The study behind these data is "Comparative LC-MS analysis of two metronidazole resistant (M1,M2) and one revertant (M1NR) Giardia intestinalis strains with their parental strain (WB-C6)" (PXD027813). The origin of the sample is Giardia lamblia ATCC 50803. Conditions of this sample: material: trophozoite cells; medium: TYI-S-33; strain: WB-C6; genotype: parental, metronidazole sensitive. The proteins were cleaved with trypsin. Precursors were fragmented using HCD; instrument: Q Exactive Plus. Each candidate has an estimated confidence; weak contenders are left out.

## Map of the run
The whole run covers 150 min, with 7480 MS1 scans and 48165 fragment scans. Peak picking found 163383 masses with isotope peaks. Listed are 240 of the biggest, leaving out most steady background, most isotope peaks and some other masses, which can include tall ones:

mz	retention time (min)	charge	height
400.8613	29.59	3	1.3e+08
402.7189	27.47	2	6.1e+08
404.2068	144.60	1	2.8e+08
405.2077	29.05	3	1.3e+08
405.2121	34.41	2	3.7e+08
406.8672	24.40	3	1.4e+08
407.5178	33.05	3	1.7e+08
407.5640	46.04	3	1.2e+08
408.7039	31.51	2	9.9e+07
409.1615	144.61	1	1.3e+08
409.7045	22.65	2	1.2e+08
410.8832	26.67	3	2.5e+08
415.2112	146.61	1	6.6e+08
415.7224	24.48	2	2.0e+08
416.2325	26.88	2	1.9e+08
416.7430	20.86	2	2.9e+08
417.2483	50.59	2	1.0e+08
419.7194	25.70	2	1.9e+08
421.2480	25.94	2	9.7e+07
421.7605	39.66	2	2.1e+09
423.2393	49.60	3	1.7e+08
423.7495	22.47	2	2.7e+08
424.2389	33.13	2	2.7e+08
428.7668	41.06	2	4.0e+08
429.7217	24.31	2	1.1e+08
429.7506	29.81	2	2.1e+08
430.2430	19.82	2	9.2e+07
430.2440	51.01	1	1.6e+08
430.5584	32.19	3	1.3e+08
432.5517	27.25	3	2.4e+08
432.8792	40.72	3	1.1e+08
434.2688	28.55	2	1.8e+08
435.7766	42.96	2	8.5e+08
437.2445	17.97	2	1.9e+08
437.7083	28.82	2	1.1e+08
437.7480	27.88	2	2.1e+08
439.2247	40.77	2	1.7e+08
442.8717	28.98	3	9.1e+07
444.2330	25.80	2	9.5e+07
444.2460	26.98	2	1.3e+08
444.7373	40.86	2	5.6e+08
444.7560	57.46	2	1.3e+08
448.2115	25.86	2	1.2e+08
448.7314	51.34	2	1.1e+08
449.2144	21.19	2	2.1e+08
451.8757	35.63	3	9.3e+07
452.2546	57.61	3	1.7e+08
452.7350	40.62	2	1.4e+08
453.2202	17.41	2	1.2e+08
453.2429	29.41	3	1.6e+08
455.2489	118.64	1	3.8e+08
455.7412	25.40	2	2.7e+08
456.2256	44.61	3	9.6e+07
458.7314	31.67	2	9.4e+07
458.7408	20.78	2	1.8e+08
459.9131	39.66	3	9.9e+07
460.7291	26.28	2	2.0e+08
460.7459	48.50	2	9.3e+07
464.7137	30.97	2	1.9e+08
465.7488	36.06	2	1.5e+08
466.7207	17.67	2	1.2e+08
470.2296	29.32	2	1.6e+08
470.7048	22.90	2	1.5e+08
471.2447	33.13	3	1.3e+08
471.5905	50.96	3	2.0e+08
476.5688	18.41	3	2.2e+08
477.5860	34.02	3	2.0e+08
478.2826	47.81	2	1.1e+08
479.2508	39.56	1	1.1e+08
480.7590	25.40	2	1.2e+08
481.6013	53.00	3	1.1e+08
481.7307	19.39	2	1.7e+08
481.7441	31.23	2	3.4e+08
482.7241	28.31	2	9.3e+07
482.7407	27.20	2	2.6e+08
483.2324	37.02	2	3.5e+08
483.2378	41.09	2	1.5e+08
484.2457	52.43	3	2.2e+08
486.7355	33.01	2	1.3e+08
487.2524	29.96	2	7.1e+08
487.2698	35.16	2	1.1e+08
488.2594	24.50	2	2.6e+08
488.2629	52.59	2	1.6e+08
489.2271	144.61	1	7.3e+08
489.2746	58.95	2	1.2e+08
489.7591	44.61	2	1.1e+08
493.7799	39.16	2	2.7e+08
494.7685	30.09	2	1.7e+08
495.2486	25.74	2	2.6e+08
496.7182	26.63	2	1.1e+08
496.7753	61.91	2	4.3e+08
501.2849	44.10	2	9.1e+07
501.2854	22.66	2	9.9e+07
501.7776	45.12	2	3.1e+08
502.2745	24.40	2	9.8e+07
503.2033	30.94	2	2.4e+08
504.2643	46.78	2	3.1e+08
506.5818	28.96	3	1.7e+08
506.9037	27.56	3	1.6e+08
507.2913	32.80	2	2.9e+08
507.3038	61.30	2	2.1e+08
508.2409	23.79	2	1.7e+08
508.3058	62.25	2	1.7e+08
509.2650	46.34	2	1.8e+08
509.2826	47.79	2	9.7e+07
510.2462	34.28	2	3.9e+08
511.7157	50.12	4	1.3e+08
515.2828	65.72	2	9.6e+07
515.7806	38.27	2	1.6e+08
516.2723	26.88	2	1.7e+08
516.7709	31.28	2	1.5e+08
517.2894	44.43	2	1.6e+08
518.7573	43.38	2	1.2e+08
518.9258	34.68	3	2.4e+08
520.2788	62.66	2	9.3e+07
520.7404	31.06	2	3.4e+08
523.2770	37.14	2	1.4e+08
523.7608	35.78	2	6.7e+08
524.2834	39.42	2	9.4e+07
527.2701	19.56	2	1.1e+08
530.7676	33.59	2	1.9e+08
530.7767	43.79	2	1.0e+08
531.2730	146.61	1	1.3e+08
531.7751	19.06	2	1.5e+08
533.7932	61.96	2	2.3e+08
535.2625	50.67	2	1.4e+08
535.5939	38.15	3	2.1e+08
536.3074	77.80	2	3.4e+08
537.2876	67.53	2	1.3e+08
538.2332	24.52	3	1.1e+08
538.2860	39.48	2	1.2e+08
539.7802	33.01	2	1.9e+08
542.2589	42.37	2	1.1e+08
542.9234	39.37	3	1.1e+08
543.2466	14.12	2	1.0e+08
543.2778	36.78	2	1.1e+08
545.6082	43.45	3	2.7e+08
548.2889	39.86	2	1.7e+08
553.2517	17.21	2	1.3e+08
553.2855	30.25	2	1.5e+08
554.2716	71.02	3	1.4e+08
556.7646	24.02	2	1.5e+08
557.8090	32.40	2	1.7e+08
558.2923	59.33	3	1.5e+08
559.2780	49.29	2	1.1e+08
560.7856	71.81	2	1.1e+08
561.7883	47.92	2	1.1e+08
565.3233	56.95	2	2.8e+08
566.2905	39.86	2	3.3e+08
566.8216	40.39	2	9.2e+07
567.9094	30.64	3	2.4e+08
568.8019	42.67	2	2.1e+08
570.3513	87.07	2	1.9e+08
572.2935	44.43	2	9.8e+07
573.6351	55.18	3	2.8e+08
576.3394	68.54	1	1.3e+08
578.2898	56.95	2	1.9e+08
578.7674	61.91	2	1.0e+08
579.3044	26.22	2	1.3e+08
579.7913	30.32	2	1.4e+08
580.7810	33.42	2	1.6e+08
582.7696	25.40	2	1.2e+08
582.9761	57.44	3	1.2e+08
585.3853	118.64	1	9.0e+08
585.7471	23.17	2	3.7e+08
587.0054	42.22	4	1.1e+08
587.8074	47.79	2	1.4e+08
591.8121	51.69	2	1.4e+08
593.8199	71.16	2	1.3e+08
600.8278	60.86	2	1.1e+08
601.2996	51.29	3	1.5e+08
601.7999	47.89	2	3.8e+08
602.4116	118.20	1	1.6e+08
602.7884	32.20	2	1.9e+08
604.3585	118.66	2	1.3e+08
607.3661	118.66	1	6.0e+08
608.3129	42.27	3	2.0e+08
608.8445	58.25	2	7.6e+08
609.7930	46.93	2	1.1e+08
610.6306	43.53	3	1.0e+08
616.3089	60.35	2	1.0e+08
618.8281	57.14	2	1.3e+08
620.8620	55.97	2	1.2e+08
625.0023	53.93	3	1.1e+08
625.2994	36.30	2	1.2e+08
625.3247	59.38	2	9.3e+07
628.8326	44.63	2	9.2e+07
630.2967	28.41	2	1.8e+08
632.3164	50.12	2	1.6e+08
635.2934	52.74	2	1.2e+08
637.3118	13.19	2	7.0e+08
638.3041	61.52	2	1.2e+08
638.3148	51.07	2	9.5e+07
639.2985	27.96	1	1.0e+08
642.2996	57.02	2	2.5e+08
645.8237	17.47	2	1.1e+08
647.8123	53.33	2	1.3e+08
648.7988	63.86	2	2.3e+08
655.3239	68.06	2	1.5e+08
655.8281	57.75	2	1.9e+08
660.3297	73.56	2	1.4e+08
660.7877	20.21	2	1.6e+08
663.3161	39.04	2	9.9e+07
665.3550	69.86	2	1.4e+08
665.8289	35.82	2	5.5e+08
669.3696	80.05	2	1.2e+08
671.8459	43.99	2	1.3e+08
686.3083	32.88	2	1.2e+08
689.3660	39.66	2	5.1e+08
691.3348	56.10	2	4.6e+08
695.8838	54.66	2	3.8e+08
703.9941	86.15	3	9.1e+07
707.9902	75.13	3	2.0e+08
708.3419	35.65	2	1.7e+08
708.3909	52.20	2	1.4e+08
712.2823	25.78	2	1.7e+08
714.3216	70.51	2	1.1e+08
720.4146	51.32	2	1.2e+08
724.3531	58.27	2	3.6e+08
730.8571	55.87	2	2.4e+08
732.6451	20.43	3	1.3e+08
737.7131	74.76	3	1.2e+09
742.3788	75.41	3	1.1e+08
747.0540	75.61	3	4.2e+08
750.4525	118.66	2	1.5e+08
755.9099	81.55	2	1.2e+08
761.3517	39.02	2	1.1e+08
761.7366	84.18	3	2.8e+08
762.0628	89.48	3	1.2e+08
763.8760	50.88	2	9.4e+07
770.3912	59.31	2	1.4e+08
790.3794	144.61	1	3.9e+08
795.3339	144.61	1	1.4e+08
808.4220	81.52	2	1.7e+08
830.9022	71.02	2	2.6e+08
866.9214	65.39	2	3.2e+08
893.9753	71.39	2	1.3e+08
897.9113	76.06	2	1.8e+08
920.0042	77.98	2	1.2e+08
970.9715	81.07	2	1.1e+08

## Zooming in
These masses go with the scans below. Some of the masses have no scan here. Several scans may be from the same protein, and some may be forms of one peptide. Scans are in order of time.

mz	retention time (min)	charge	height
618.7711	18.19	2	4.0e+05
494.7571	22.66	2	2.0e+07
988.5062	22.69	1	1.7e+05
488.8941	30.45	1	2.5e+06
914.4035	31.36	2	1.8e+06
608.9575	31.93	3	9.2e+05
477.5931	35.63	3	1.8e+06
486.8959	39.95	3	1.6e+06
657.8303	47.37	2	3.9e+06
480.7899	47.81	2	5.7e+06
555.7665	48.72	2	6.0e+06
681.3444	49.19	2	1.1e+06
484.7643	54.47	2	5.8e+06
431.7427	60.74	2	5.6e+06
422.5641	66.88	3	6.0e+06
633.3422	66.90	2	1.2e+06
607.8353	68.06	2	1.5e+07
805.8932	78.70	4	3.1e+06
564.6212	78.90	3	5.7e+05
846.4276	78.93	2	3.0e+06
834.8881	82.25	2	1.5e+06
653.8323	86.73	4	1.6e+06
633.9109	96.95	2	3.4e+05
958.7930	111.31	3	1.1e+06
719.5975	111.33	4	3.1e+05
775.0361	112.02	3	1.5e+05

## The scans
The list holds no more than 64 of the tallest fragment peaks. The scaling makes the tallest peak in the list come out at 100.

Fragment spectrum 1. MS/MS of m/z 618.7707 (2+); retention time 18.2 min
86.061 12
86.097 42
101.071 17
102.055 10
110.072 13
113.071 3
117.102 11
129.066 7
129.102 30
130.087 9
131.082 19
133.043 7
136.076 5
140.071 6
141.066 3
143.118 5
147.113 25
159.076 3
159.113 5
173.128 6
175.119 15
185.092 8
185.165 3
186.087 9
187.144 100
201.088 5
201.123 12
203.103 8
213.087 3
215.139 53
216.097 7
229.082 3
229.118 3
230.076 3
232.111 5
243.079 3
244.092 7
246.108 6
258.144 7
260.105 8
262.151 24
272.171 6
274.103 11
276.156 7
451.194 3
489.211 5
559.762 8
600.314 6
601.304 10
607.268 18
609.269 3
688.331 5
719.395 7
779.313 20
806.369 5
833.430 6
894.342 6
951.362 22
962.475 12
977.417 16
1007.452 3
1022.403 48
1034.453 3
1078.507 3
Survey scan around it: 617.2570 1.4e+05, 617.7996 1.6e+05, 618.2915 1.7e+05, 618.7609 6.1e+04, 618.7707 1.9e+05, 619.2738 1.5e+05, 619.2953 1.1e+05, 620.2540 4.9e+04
Identified fragments:
y1 +R 175.119
y2 +S 262.151
y5 +TED 607.268
y7 +GD 779.313
y8 +D 894.342
y9 +G 951.362
y10 +A 1022.403
b2 +TL 215.139
a2 187.144
internal AG-CO 101.071
internal AG 129.066
internal GDG 230.076
internal AGD 244.092
internal GDT 274.103
immonium L/I 86.097
immonium E 102.055
Best candidate: TLAGDGDTEDSR
Confidence: almost certain

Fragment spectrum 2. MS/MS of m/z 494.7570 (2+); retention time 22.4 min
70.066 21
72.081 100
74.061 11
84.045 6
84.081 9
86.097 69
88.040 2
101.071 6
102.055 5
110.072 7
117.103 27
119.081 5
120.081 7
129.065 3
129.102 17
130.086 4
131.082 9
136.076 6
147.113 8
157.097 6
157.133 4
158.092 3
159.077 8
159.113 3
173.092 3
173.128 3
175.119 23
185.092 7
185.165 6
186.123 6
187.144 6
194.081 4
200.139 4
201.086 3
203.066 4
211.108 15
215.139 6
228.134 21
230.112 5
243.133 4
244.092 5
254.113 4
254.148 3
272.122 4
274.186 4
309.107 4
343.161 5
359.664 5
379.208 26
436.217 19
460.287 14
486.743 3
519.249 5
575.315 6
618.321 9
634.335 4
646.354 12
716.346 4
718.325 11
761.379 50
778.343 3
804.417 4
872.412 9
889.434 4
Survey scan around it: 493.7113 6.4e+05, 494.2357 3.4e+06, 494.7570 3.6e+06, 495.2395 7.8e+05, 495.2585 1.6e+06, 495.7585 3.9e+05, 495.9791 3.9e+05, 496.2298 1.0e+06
Identified fragments:
y1 +R 175.119
y2 +V 274.186
y4 +SV 460.287
y5 +D 575.315
y6 +A 646.354
y7 +D 761.379
y8 +Q 889.434
b2 +VQ 228.134
b3 +D 343.161
y1-NH3 158.092
y8-NH3 872.412
y8-H2O^2 436.217
b2-NH3 211.108
a2 200.139
internal DS 203.066
internal QD 244.092
immonium V 72.081
immonium Q-NH3 84.045
immonium D 88.040
immonium Q 101.071
Best candidate: VQDADSVVR
Confidence: almost certain

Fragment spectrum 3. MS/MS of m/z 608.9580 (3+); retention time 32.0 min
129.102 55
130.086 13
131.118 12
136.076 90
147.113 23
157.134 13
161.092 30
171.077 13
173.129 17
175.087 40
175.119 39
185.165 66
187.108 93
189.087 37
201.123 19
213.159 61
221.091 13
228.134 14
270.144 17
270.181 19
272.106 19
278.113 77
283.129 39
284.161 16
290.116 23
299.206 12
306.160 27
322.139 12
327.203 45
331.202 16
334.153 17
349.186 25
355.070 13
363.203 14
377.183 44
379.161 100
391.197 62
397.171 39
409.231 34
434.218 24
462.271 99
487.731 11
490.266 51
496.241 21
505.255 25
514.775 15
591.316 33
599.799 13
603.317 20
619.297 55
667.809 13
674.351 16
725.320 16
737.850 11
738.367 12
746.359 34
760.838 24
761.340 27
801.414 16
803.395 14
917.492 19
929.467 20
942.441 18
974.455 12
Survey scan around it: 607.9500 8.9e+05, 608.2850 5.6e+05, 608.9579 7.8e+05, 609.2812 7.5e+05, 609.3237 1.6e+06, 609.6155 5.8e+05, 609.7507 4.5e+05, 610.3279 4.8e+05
Identified fragments:
y1 +K 147.113
y8 917.492
y13^2 746.359
b2 +FW 334.153
y1-H2O 129.102
y1-NH3 130.086
y9-NH3^2 514.775
y13-NH3^2 737.850
a2 306.160
Best candidate: FWNGC[Carbamidomethyl]DKPTSEEVKK
Confidence: about even

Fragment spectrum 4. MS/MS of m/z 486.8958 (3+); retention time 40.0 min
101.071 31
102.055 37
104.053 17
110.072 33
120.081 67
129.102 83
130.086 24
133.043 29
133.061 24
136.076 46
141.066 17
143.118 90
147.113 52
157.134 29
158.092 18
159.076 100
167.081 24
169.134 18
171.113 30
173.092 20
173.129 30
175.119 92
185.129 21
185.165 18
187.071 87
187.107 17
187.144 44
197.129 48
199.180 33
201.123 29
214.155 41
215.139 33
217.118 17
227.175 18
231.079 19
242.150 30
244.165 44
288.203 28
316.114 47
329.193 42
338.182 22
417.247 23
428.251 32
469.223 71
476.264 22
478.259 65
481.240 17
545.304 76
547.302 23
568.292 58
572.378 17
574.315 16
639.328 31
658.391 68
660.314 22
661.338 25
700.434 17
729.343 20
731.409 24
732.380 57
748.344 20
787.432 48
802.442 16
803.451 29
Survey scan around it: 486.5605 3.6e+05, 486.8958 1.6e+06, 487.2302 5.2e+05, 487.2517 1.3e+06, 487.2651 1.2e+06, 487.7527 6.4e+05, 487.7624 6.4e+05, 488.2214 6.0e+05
Identified fragments:
y1 +R 175.119
y2 +Y 338.182
y3 +M 469.223
y4 +V 568.292
y5 +A 639.328
b6 660.314
y1-NH3 158.092
immonium M 104.053
immonium C(cam) 133.043
immonium Y 136.076
Best candidate: KLDTSDC[Carbamidomethyl]AVMYR
Confidence: almost certain

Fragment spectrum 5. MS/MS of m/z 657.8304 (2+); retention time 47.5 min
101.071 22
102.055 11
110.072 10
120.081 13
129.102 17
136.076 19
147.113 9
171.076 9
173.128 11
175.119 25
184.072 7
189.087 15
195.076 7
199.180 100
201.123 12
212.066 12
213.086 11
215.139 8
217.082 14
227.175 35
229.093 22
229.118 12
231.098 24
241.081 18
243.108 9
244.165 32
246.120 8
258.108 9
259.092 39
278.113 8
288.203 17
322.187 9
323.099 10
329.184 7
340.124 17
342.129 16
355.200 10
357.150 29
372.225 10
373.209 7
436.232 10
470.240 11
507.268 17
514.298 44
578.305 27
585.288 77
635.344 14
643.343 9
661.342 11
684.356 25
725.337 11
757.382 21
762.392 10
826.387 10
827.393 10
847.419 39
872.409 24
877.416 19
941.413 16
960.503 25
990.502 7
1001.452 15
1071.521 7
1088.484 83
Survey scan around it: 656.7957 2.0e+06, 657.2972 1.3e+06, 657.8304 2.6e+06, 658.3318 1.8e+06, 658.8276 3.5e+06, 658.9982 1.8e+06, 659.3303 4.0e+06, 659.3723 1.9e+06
Identified fragments:
y1 +R 175.119
y2 +I 288.203
y4 +PE 514.298
y5 +E 643.343
y6 +N 757.382
y7 +D 872.409
y8 +E 1001.452
y9 +S 1088.484
b2 +LL 227.175
a2 199.180
immonium E 102.055
Best candidate: LLSEDNEPEIR
Confidence: almost certain
Likely co-fragmented peptide: NNQLYVPDEPK, 2+, precursor 658.83. Ions: y1 147.113, b2 229.093, y2 244.165, b3 357.150, y3 373.209, y5 585.288, y6 684.356, y7 847.419, y8 960.503

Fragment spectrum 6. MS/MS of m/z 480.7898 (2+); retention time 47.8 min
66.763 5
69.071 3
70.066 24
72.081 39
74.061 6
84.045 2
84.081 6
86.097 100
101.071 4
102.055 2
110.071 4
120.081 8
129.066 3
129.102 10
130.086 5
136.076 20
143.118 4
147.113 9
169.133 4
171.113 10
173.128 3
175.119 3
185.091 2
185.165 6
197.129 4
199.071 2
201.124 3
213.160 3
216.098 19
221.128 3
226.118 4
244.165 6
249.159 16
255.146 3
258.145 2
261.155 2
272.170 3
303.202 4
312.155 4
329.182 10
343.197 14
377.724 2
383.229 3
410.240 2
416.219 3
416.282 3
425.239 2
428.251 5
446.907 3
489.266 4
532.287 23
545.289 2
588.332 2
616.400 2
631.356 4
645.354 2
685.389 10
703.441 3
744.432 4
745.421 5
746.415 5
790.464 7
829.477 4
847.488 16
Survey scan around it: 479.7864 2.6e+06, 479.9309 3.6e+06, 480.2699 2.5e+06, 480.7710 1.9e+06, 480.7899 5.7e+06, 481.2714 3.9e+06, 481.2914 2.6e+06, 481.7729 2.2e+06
Identified fragments:
y1 +K 147.113
y3 +GV 303.202
y4 +L 416.282
y6 +SI 616.400
y7 +S 703.441
y8 +S 790.464
y9 +G 847.488
b2 +IG 171.113
b3 +S 258.145
b6 +SSI 545.289
y1-H2O 129.102
y1-NH3 130.086
y9-H2O 829.477
a2 143.118
internal SI-CO 173.128
internal SI 201.124
immonium V 72.081
immonium K-NH3 84.081
immonium L/I 86.097
Best candidate: IGSSSILGVK
Confidence: almost certain

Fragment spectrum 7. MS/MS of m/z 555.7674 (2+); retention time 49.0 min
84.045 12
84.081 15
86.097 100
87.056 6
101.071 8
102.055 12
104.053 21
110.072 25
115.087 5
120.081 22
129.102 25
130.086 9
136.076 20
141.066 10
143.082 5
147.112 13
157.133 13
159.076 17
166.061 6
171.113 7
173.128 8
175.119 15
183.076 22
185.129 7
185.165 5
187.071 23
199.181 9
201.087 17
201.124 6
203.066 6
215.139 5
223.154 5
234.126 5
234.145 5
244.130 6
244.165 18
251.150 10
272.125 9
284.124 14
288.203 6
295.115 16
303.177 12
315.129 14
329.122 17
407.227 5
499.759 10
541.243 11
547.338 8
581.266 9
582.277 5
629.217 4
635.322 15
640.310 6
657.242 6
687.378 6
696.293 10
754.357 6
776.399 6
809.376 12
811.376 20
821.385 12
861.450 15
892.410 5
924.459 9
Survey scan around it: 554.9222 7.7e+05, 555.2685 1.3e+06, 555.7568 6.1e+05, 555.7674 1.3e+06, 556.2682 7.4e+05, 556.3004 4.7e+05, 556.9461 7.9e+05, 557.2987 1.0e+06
Identified fragments:
y1 +K 147.112
y2 +S 234.145
y4 +C[Carbamidomethyl]F 541.243
y5 +V 640.310
y6 +N 754.357
y7 +G 811.376
y8 +L 924.459
b2 +GE 187.071
y1-H2O 129.102
y1-NH3 130.086
a2 159.076
immonium E-H2O 84.045
immonium K-NH3 84.081
immonium L/I 86.097
immonium N 87.056
immonium E 102.055
immonium F 120.081
Best candidate: GELGNVC[Carbamidomethyl]FSK
Confidence: almost certain

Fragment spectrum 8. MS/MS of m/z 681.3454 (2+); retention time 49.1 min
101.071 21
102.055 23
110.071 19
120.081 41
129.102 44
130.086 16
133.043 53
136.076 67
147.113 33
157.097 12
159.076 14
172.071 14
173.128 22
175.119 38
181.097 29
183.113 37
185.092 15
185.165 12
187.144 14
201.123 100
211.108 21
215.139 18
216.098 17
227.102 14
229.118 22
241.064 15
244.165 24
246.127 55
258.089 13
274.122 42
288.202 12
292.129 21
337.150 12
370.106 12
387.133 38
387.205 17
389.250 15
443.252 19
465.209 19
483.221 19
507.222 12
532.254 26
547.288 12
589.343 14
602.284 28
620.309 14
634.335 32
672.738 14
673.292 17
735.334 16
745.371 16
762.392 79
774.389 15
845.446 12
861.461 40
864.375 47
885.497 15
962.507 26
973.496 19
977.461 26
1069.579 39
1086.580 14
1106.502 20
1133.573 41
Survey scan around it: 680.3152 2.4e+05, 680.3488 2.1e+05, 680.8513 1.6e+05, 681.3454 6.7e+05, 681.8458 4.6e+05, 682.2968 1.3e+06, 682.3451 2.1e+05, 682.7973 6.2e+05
Identified fragments:
y1 +R 175.119
y2 +L 288.202
y3 +T 389.250
y5 +NM 634.335
y6 +Q 762.392
y7 +V 861.461
y8 +T 962.507
y10 +GN 1133.573
b2 +EV 229.118
y6-NH3 745.371
b2-H2O 211.108
b5-H2O 483.221
a1 102.055
a2 201.123
immonium Q 101.071
Best candidate: EVGNTVQNMTLR
Confidence: almost certain
Likely co-fragmented peptide: C[Carbamidomethyl]PEIEDIC[Carbamidomethyl]AEK, 2+, precursor 682.30. Ions: y1 147.113, b2 258.089, b3 387.133, y4 507.222, y5 620.309, y6 735.334, y7 864.375, y8 977.461, y9 1106.502

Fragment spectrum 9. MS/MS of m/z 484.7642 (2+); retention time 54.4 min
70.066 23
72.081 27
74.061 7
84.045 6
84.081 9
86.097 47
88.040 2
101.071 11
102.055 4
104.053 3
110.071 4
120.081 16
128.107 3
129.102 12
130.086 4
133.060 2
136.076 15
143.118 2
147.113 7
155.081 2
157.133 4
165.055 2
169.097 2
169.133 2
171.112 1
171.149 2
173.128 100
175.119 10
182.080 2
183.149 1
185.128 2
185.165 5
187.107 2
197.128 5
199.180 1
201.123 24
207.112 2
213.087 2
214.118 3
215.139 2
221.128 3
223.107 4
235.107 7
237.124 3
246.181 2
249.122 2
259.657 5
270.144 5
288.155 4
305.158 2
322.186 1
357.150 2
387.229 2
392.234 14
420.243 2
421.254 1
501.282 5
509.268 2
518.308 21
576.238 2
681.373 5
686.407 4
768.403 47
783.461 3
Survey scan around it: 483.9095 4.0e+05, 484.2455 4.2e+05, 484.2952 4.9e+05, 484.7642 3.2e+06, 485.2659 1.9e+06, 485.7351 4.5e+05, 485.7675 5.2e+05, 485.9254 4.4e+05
Identified fragments:
y1 +R 175.119
y2 +F 322.186
y3 +V 421.254
y4 +P 518.308
y4^2 259.657
y5 +Y 681.373
y6 +S 768.403
b2 +TV 201.123
b3 +S 288.155
y2-NH3 305.158
y4-NH3 501.282
b3-H2O 270.144
a1 74.061
a2 173.128
internal VS-H2O 169.097
internal PV-CO 169.133
internal VS 187.107
internal PV 197.128
immonium P 70.066
immonium V 72.081
immonium F 120.081
immonium Y 136.076
Best candidate: TVSYPVFR
Confidence: almost certain

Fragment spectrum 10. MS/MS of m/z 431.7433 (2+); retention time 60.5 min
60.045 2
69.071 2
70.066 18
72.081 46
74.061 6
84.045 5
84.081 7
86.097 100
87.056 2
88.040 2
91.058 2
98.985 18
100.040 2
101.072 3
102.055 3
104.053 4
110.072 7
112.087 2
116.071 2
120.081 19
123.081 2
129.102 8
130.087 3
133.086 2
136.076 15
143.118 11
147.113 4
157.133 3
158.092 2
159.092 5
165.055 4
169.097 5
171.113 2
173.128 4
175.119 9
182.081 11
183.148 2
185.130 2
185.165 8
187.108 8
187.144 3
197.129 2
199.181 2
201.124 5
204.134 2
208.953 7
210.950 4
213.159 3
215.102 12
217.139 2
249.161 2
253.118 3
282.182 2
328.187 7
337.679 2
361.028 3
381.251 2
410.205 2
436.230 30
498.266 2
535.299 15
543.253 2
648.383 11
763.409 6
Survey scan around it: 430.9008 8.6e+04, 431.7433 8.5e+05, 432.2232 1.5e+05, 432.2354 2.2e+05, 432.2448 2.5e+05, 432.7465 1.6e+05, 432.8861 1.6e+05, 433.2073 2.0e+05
Identified fragments:
y1 +R 175.119
y4 +GFG 436.230
y5 +V 535.299
y6 +L 648.383
y7 +D 763.409
b2 +VD 215.102
b3 +L 328.187
y1-NH3 158.092
a2 187.108
internal LV-CO 185.165
internal LV 213.159
immonium V 72.081
immonium L/I 86.097
immonium D 88.040
immonium R-NH3 112.087
immonium F 120.081
Best candidate: VDLVGFGR
Confidence: almost certain

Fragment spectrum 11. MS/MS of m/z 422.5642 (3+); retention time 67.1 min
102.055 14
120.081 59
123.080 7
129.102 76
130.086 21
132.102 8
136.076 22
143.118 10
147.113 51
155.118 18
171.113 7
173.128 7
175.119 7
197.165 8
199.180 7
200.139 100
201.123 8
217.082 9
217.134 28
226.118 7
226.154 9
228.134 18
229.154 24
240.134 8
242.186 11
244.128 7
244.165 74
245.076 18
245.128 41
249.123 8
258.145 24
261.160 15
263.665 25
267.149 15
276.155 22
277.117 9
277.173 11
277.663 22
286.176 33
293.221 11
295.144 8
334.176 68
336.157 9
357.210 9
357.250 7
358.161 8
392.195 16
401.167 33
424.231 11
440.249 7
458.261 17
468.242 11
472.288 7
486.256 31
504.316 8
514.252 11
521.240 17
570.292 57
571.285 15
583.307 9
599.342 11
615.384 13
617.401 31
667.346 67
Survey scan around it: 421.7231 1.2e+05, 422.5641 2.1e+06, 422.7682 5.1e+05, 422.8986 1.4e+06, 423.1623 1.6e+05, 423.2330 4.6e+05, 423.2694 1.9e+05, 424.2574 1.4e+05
Identified fragments:
y1 +K 147.113
y2 +E 276.155
y4 +FF 570.292
y5 +P 667.346
y5^2 334.176
b2 +IK 242.186
b3 +D 357.210
b4 +E 486.256
b5 +L 599.342
y1-H2O 129.102
y1-NH3 130.086
y2-H2O 258.145
b4-H2O 468.242
a4 458.261
internal DEL 358.161
internal PFF 392.195
internal PFFE 521.240
immonium E 102.055
immonium F 120.081
Best candidate: IKDELPFFEK
Confidence: almost certain

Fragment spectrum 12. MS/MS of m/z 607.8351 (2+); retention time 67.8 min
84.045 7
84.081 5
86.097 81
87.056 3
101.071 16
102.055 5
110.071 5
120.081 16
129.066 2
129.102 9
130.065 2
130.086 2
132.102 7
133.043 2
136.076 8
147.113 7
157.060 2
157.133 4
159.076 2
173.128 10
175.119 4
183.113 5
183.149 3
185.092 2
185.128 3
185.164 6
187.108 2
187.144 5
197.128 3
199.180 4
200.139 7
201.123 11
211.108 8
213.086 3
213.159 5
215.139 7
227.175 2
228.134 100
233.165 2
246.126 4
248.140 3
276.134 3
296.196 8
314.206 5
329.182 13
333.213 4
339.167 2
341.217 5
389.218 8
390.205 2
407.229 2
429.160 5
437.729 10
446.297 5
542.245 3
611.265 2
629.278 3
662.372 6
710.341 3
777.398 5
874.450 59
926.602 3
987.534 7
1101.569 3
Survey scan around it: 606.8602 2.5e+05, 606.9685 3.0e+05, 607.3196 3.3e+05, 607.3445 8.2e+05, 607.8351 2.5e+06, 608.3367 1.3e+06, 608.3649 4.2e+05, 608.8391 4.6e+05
Identified fragments:
y1 +K 147.113
y3 +SV 333.213
y4 +L 446.297
y6 +TD 662.372
y7 +D 777.398
y8 +P 874.450
y8^2 437.729
y9 +I 987.534
y10 +N 1101.569
b2 +IN 228.134
b3 +I 341.217
y1-H2O 129.102
y1-NH3 130.086
b2-NH3 211.108
a2 200.139
internal LS-CO 173.128
internal LS-H2O 183.113
internal PD-CO 185.092
internal SV 187.108
internal LS 201.123
internal PD 213.086
internal PDTD 429.160
internal PDTDL 542.245
internal PDTDLS 629.278
immonium K-NH3 84.081
immonium L/I 86.097
immonium N 87.056
Best candidate: INIPDTDLSVK
Confidence: almost certain

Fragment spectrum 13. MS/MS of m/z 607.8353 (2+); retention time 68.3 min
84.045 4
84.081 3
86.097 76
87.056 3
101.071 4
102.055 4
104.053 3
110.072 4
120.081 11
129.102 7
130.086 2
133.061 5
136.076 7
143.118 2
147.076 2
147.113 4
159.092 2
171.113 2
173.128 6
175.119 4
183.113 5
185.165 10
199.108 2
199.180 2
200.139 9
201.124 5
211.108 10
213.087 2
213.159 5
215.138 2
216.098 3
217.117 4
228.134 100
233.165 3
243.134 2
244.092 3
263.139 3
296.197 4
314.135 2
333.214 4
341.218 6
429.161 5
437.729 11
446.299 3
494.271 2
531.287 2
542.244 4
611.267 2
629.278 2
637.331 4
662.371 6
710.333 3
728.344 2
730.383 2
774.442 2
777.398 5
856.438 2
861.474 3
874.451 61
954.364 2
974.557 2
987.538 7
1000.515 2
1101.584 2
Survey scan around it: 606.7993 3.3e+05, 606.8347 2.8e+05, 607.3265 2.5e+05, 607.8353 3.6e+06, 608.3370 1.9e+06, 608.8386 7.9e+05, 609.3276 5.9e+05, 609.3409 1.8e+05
The same precursor as scan 12. The peaks in common include scan 12's y3, y4, y6, y7, y8, y8^2, y9 and y10.
Identified fragments:
y1 +K 147.113
y3 +SV 333.214
y4 +L 446.299
y6 +TD 662.371
y7 +D 777.398
y8 +P 874.451
y8^2 437.729
y9 +I 987.538
y9^2 494.271
y10 +N 1101.584
b2 +IN 228.134
b3 +I 341.218
y1-H2O 129.102
y1-NH3 130.086
y8-H2O 856.438
b2-NH3 211.108
a2 200.139
internal LS-CO 173.128
internal LS-H2O 183.113
internal LS 201.124
internal PD 213.087
internal PDT 314.135
internal PDTD 429.161
internal PDTDL 542.244
internal PDTDLS 629.278
immonium K-NH3 84.081
immonium L/I 86.097
immonium N 87.056
Best candidate: INIPDTDLSVK
Confidence: almost certain

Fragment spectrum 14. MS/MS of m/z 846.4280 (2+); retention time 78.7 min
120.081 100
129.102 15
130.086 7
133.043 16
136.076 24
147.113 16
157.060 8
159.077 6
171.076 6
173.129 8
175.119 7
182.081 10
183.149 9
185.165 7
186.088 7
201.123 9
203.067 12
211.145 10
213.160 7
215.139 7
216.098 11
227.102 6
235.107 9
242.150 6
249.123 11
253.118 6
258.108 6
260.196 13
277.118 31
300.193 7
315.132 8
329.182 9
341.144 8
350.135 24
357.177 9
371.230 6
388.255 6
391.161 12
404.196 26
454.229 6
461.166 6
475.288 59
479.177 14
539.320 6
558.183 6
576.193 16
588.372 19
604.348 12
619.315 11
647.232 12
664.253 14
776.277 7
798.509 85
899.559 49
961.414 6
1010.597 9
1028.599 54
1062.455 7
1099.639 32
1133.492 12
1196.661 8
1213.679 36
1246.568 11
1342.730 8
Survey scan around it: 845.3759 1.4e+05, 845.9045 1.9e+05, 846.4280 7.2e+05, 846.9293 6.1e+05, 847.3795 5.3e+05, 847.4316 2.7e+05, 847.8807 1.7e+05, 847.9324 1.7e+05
Identified fragments:
y1 +K 147.113
y2 +L 260.196
y3 +Q 388.255
y4 +S 475.288
y5 +I 588.372
y7 +PL 798.509
y8 +T 899.559
y9 +E 1028.599
y10 +A 1099.639
y11 +N 1213.679
y12 +E 1342.730
b2 +SD 203.067
b3 +F 350.135
b4 +E 479.177
b6 +NA 664.253
y1-H2O 129.102
y1-NH3 130.086
y3-NH3 371.230
y9-H2O 1010.597
y11-NH3 1196.661
b4-H2O 461.166
b5-NH3 576.193
b6-NH3 647.232
b7-NH3 776.277
internal IS-CO 173.129
internal PL-CO 183.149
internal NA 186.088
internal IS 201.123
internal PL 211.145
internal SQ 216.098
internal QL 242.150
internal FE-CO 249.123
internal FE 277.118
internal ENA 315.132
internal ISQ 329.182
internal FEN 391.161
internal PLISQ 539.320
immonium F 120.081
Best candidate: SDFENAETPLISQLK
Confidence: almost certain

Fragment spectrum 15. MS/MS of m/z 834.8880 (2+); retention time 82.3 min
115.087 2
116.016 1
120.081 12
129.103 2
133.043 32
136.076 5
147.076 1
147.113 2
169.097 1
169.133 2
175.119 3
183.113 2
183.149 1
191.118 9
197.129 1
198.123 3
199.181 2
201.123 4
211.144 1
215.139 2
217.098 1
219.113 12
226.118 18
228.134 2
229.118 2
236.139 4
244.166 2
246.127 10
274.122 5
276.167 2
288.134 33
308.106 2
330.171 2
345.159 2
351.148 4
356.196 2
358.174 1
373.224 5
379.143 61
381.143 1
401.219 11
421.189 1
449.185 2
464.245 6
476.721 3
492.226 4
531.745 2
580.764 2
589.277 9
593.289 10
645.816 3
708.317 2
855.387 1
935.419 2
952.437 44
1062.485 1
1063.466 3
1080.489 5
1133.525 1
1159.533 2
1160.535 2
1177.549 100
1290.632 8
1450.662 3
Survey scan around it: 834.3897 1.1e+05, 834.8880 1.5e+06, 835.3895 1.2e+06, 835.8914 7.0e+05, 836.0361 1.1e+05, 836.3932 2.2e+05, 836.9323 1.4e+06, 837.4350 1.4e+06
Identified fragments:
y1 +R 175.119
y2 +T 276.167
y4 +ST 464.245
y5 +E 593.289
y6 +D 708.317
y7 +F 855.387
y8 +P 952.437
y8^2 476.721
y9 +Q 1080.489
y10 +P 1177.549
y11 +L 1290.632
y11^2 645.816
y12 +C[Carbamidomethyl] 1450.662
b2 +AF 219.113
b3 +C[Carbamidomethyl] 379.143
b4 +L 492.226
b5 +P 589.277
y9-H2O 1062.485
y9-NH3 1063.466
y9-H2O^2 531.745
y10-H2O 1159.533
y10-NH3^2 580.764
a2 191.118
a3 351.148
internal LP-CO 183.149
internal PQ-CO 198.123
internal LP 211.144
internal PQ 226.118
internal C[Carbamidomethyl]L-CO 246.127
internal C[Carbamidomethyl]L 274.122
internal FC[Carbamidomethyl] 308.106
internal FC[Carbamidomethyl]L 421.189
immonium F 120.081
immonium C(cam) 133.043
y10-H2O 13C 1160.535
Best candidate: AFC[Carbamidomethyl]LPQPFDESTTR
Confidence: almost certain

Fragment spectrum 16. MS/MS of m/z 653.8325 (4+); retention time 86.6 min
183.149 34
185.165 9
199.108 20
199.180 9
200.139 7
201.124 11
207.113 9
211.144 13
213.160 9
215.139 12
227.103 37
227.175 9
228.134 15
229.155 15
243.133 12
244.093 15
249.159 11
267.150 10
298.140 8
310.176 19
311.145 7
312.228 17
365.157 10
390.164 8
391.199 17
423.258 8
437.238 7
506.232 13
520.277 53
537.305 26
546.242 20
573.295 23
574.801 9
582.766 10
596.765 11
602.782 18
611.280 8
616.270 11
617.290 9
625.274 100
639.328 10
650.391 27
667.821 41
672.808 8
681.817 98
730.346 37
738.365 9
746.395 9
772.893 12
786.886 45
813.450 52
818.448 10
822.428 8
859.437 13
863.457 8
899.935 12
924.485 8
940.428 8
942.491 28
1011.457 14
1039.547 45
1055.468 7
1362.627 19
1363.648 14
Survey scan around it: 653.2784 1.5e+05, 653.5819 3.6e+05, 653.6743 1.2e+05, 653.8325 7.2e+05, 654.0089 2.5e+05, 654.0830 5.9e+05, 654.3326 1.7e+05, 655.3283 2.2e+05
Identified fragments:
y2 +YK 310.176
y3 +L 423.258
y4 +N 537.305
y5 +I 650.391
y6 +Y 813.450
y7 +E 942.491
y8 +P 1039.547
y8^2 520.277
b9 940.428
b10 +D 1055.468
b11^2 +H 596.765
b12^2 +G 625.274
b13 +I 1362.627
b13^2 681.817
b14^2 +P 730.346
b15^2 +L 786.886
b17^2 +PE 899.935
y7-H2O 924.485
b12-H2O^2 616.270
b13-H2O^2 672.808
internal IP-CO 183.149
internal PE-CO 199.108
internal IN-CO 200.139
internal LS 201.124
internal IP 211.144
internal PE 227.103
internal IN 228.134
internal PEY 390.164
internal YIN 391.199
internal PLPE 437.238
internal PEYIN 617.290
Best candidate: SALSEHLSDDHGIPLPEYINLYK with an M+1 precursor
Confidence: almost certain

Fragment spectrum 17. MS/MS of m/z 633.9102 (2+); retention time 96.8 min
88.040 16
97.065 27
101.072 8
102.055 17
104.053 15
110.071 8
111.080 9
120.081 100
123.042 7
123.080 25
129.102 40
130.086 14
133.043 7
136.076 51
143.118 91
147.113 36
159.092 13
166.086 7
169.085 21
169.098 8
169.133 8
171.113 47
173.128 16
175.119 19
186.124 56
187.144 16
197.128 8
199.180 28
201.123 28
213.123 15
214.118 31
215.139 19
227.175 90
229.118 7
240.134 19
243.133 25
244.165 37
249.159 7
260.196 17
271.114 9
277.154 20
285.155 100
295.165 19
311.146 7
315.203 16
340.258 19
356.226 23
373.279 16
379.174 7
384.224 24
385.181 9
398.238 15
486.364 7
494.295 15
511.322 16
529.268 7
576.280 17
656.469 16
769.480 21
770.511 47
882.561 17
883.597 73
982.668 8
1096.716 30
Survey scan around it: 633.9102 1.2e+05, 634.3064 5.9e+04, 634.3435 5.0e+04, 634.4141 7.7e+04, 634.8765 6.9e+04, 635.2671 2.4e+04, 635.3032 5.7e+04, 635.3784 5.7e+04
Identified fragments:
y1 +K 147.113
y2 +L 260.196
y3 +L 373.279
y4 +L 486.364
y6 +GL 656.469
y7 +N 770.511
y8 +I 883.597
y9 +V 982.668
y10 +N 1096.716
b2 +AV 171.113
b3 +N 285.155
b4 +V 384.224
y1-H2O 129.102
y1-NH3 130.086
a2 143.118
a4 356.226
internal LLL 340.258
internal INGL 398.238
Best candidate: AVNVINGLLLLK
Confidence: almost certain

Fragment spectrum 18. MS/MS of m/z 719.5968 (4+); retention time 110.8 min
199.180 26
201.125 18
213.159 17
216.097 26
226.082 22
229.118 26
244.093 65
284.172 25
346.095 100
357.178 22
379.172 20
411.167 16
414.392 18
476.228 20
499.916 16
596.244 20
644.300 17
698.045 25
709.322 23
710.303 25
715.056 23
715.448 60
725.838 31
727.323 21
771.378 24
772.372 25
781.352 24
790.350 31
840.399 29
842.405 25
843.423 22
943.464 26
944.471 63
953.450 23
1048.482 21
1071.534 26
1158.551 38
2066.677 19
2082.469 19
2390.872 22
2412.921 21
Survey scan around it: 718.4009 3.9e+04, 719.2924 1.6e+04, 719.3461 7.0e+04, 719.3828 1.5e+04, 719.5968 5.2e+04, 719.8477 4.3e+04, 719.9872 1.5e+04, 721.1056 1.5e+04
Identified fragments:
y2 +HK 284.172
y6 771.378
y7 +A 842.405
y8 +T 943.464
y9 +Q 1071.534
y10 +S 1158.551
y12^2 +EY 725.838
y13^2 +E 790.350
b3 +GDA 244.093
b10 953.450
y13-H2O^2 781.352
b3-H2O 226.082
b5-H2O 411.167
b8-NH3 709.322
a3 216.097
internal LNE 357.178
y8 13C 944.471
Best candidate: GDAANSPILNELVEEYSQTAEC[Carbamidomethyl]VVHK with an M+2 precursor
Confidence: more likely than not
Runners-up: GDAAN[Deamidated]SPILNELVEEYSQTAEC[Carbamidomethyl]VVHK with an M+1 precursor [less likely]
Deamidation and a 13C precursor both add about 1 Da.

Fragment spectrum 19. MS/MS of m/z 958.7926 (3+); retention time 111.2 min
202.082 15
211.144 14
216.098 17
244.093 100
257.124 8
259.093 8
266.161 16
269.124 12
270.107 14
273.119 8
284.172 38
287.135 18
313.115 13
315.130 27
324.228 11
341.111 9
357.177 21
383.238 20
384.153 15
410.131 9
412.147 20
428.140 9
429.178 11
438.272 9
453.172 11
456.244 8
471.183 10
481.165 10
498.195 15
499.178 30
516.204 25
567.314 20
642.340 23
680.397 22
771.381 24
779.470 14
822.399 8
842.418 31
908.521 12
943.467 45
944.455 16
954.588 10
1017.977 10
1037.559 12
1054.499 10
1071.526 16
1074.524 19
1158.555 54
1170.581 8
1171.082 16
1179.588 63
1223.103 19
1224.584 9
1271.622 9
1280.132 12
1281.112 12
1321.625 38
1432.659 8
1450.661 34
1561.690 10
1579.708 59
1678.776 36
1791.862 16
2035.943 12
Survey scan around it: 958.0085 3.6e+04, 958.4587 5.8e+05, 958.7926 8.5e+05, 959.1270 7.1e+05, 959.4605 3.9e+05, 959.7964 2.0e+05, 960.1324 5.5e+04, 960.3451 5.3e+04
Identified fragments:
y2 +HK 284.172
y3 +V 383.238
y5 +C[Carbamidomethyl]V 642.340
y6 +E 771.381
y7 +A 842.418
y8 +T 943.467
y9 +Q 1071.526
y10 +S 1158.555
y11 +Y 1321.625
y12 +E 1450.661
y13 +E 1579.708
y14 +V 1678.776
y15 +L 1791.862
y17^2 +NE 1017.977
y18^2 +L 1074.524
y20^2 +PI 1179.588
y21^2 +S 1223.103
y22^2 +N 1280.132
b3 +GDA 244.093
b4 +A 315.130
b5 +N 429.178
b6 +S 516.204
y2-H2O 266.161
y9-NH3 1054.499
y12-H2O 1432.659
y13-H2O 1561.690
y20-H2O^2 1170.581
y20-NH3^2 1171.082
y22-NH3^2 1271.622
b5-NH3 412.147
b6-H2O 498.195
b6-NH3 499.178
b9-NH3 822.399
a3 216.098
a4 287.135
internal NS 202.082
internal PI 211.144
internal AAN 257.124
internal EE 259.093
internal ANS 273.119
internal PIL 324.228
internal LNE 357.177
internal PILN 438.272
internal NELV 456.244
internal PILNE 567.314
internal PILNEL 680.397
Best candidate: GDAANSPILNELVEEYSQTAEC[Carbamidomethyl]VVHK with an M+1 precursor
Confidence: almost certain

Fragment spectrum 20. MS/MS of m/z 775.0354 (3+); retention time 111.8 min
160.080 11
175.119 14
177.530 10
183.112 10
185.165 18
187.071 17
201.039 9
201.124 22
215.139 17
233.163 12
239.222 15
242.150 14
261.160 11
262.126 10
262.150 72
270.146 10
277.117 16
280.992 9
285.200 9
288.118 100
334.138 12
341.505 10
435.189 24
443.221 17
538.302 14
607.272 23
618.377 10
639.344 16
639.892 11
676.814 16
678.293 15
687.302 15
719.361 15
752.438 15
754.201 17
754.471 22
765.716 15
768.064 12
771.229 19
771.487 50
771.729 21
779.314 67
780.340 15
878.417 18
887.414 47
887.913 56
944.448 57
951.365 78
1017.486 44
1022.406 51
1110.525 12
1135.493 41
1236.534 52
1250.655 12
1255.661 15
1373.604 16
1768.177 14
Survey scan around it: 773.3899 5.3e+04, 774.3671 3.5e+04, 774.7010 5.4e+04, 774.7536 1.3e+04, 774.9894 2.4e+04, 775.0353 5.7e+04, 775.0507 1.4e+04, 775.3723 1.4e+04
Identified fragments:
y1 +R 175.119
y2 +S 262.150
y5 +TED 607.272
y7 +GD 779.314
y9 +GD 951.365
y10 +A 1022.406
y11 +L 1135.493
y12 +T 1236.534
y13 +H 1373.604
y13^2 687.302
y17^2 887.414
y19^2 +FL 1017.486
y21^2 +GE 1110.525
b3 +TGE 288.118
b4 +F 435.189
y13-H2O^2 678.293
y17-H2O^2 878.417
internal LS-H2O 183.112
internal GE 187.071
internal LS 201.124
internal TL 215.139
internal FL-CO 233.163
internal LAG 242.150
internal FL 261.160
internal EF 277.117
internal GEF 334.138
y17^2 13C 887.913
Best candidate: TGEFLSSLLHTLAGDGDTEDSR with an M+2 precursor
Confidence: almost certain

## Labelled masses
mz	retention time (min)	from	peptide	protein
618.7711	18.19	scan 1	TLAGDGDTEDSR	Protein phosphatase PP2A regulatory subunit A (A0A644F5K4)
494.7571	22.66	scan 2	VQDADSVVR	Protein phosphatase PP2A regulatory subunit A (A0A644F5K4)
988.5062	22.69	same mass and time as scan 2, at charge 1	VQDADSVVR	Protein phosphatase PP2A regulatory subunit A (A0A644F5K4)
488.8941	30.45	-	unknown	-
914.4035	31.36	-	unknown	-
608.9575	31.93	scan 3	FWNGC[Carbamidomethyl]DKPTSEEVKK (uncertain)	Sec61-gamma (A8BNZ7), if the peptide is right
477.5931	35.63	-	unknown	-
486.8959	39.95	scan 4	KLDTSDC[Carbamidomethyl]AVMYR	Protein phosphatase PP2A regulatory subunit A (A0A644F5K4)
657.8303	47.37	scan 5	LLSEDNEPEIR	Protein phosphatase PP2A regulatory subunit A (A0A644F5K4)
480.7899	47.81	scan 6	IGSSSILGVK	FAD/FMN dependent oxidoreductase (A8B5M1)
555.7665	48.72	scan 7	GELGNVC[Carbamidomethyl]FSK	FAD/FMN dependent oxidoreductase (A8B5M1)
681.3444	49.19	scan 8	EVGNTVQNMTLR	Protein phosphatase PP2A regulatory subunit A (A0A644F5K4)
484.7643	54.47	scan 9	TVSYPVFR	Sec61-gamma (A8BNZ7)
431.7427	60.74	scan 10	VDLVGFGR	FAD/FMN dependent oxidoreductase (A8B5M1)
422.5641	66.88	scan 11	IKDELPFFEK	FAD/FMN dependent oxidoreductase (A8B5M1)
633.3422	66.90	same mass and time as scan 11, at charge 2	IKDELPFFEK	FAD/FMN dependent oxidoreductase (A8B5M1)
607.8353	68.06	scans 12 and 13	INIPDTDLSVK	FAD/FMN dependent oxidoreductase (A8B5M1)
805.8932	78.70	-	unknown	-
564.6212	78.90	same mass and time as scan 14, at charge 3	SDFENAETPLISQLK	FAD/FMN dependent oxidoreductase (A8B5M1)
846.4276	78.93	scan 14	SDFENAETPLISQLK	FAD/FMN dependent oxidoreductase (A8B5M1)
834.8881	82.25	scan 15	AFC[Carbamidomethyl]LPQPFDESTTR	FAD/FMN dependent oxidoreductase (A8B5M1)
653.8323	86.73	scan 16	SALSEHLSDDHGIPLPEYINLYK with an M+1 precursor	FAD/FMN dependent oxidoreductase (A8B5M1)
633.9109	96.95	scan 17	AVNVINGLLLLK	Protein phosphatase PP2A regulatory subunit A (A0A644F5K4)
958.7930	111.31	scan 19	GDAANSPILNELVEEYSQTAEC[Carbamidomethyl]VVHK with an M+1 precursor	FAD/FMN dependent oxidoreductase (A8B5M1)
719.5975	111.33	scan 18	GDAANSPILNELVEEYSQTAEC[Carbamidomethyl]VVHK with an M+2 precursor (uncertain)	FAD/FMN dependent oxidoreductase (A8B5M1)
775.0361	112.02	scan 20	TGEFLSSLLHTLAGDGDTEDSR with an M+2 precursor	Protein phosphatase PP2A regulatory subunit A (A0A644F5K4)

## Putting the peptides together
- Scans 1, 2, 4, 5, 8, 17 and 20: 7 peptides of Protein phosphatase PP2A regulatory subunit A (GL50803_0016567, A0A644F5K4). These scans cover residues 185-193, 240-251, 313-335, 611-632 and 636-647 of its 647 residues.
- Scans 6, 7, 10, 11, 12, 13, 14, 15, 16, 18 and 19: 9 peptides of FAD/FMN dependent oxidoreductase (GL50803_009719, A8B5M1). These scans cover residues 22-44, 68-92, 160-195, 234-254 and 335-356 of its 429 residues.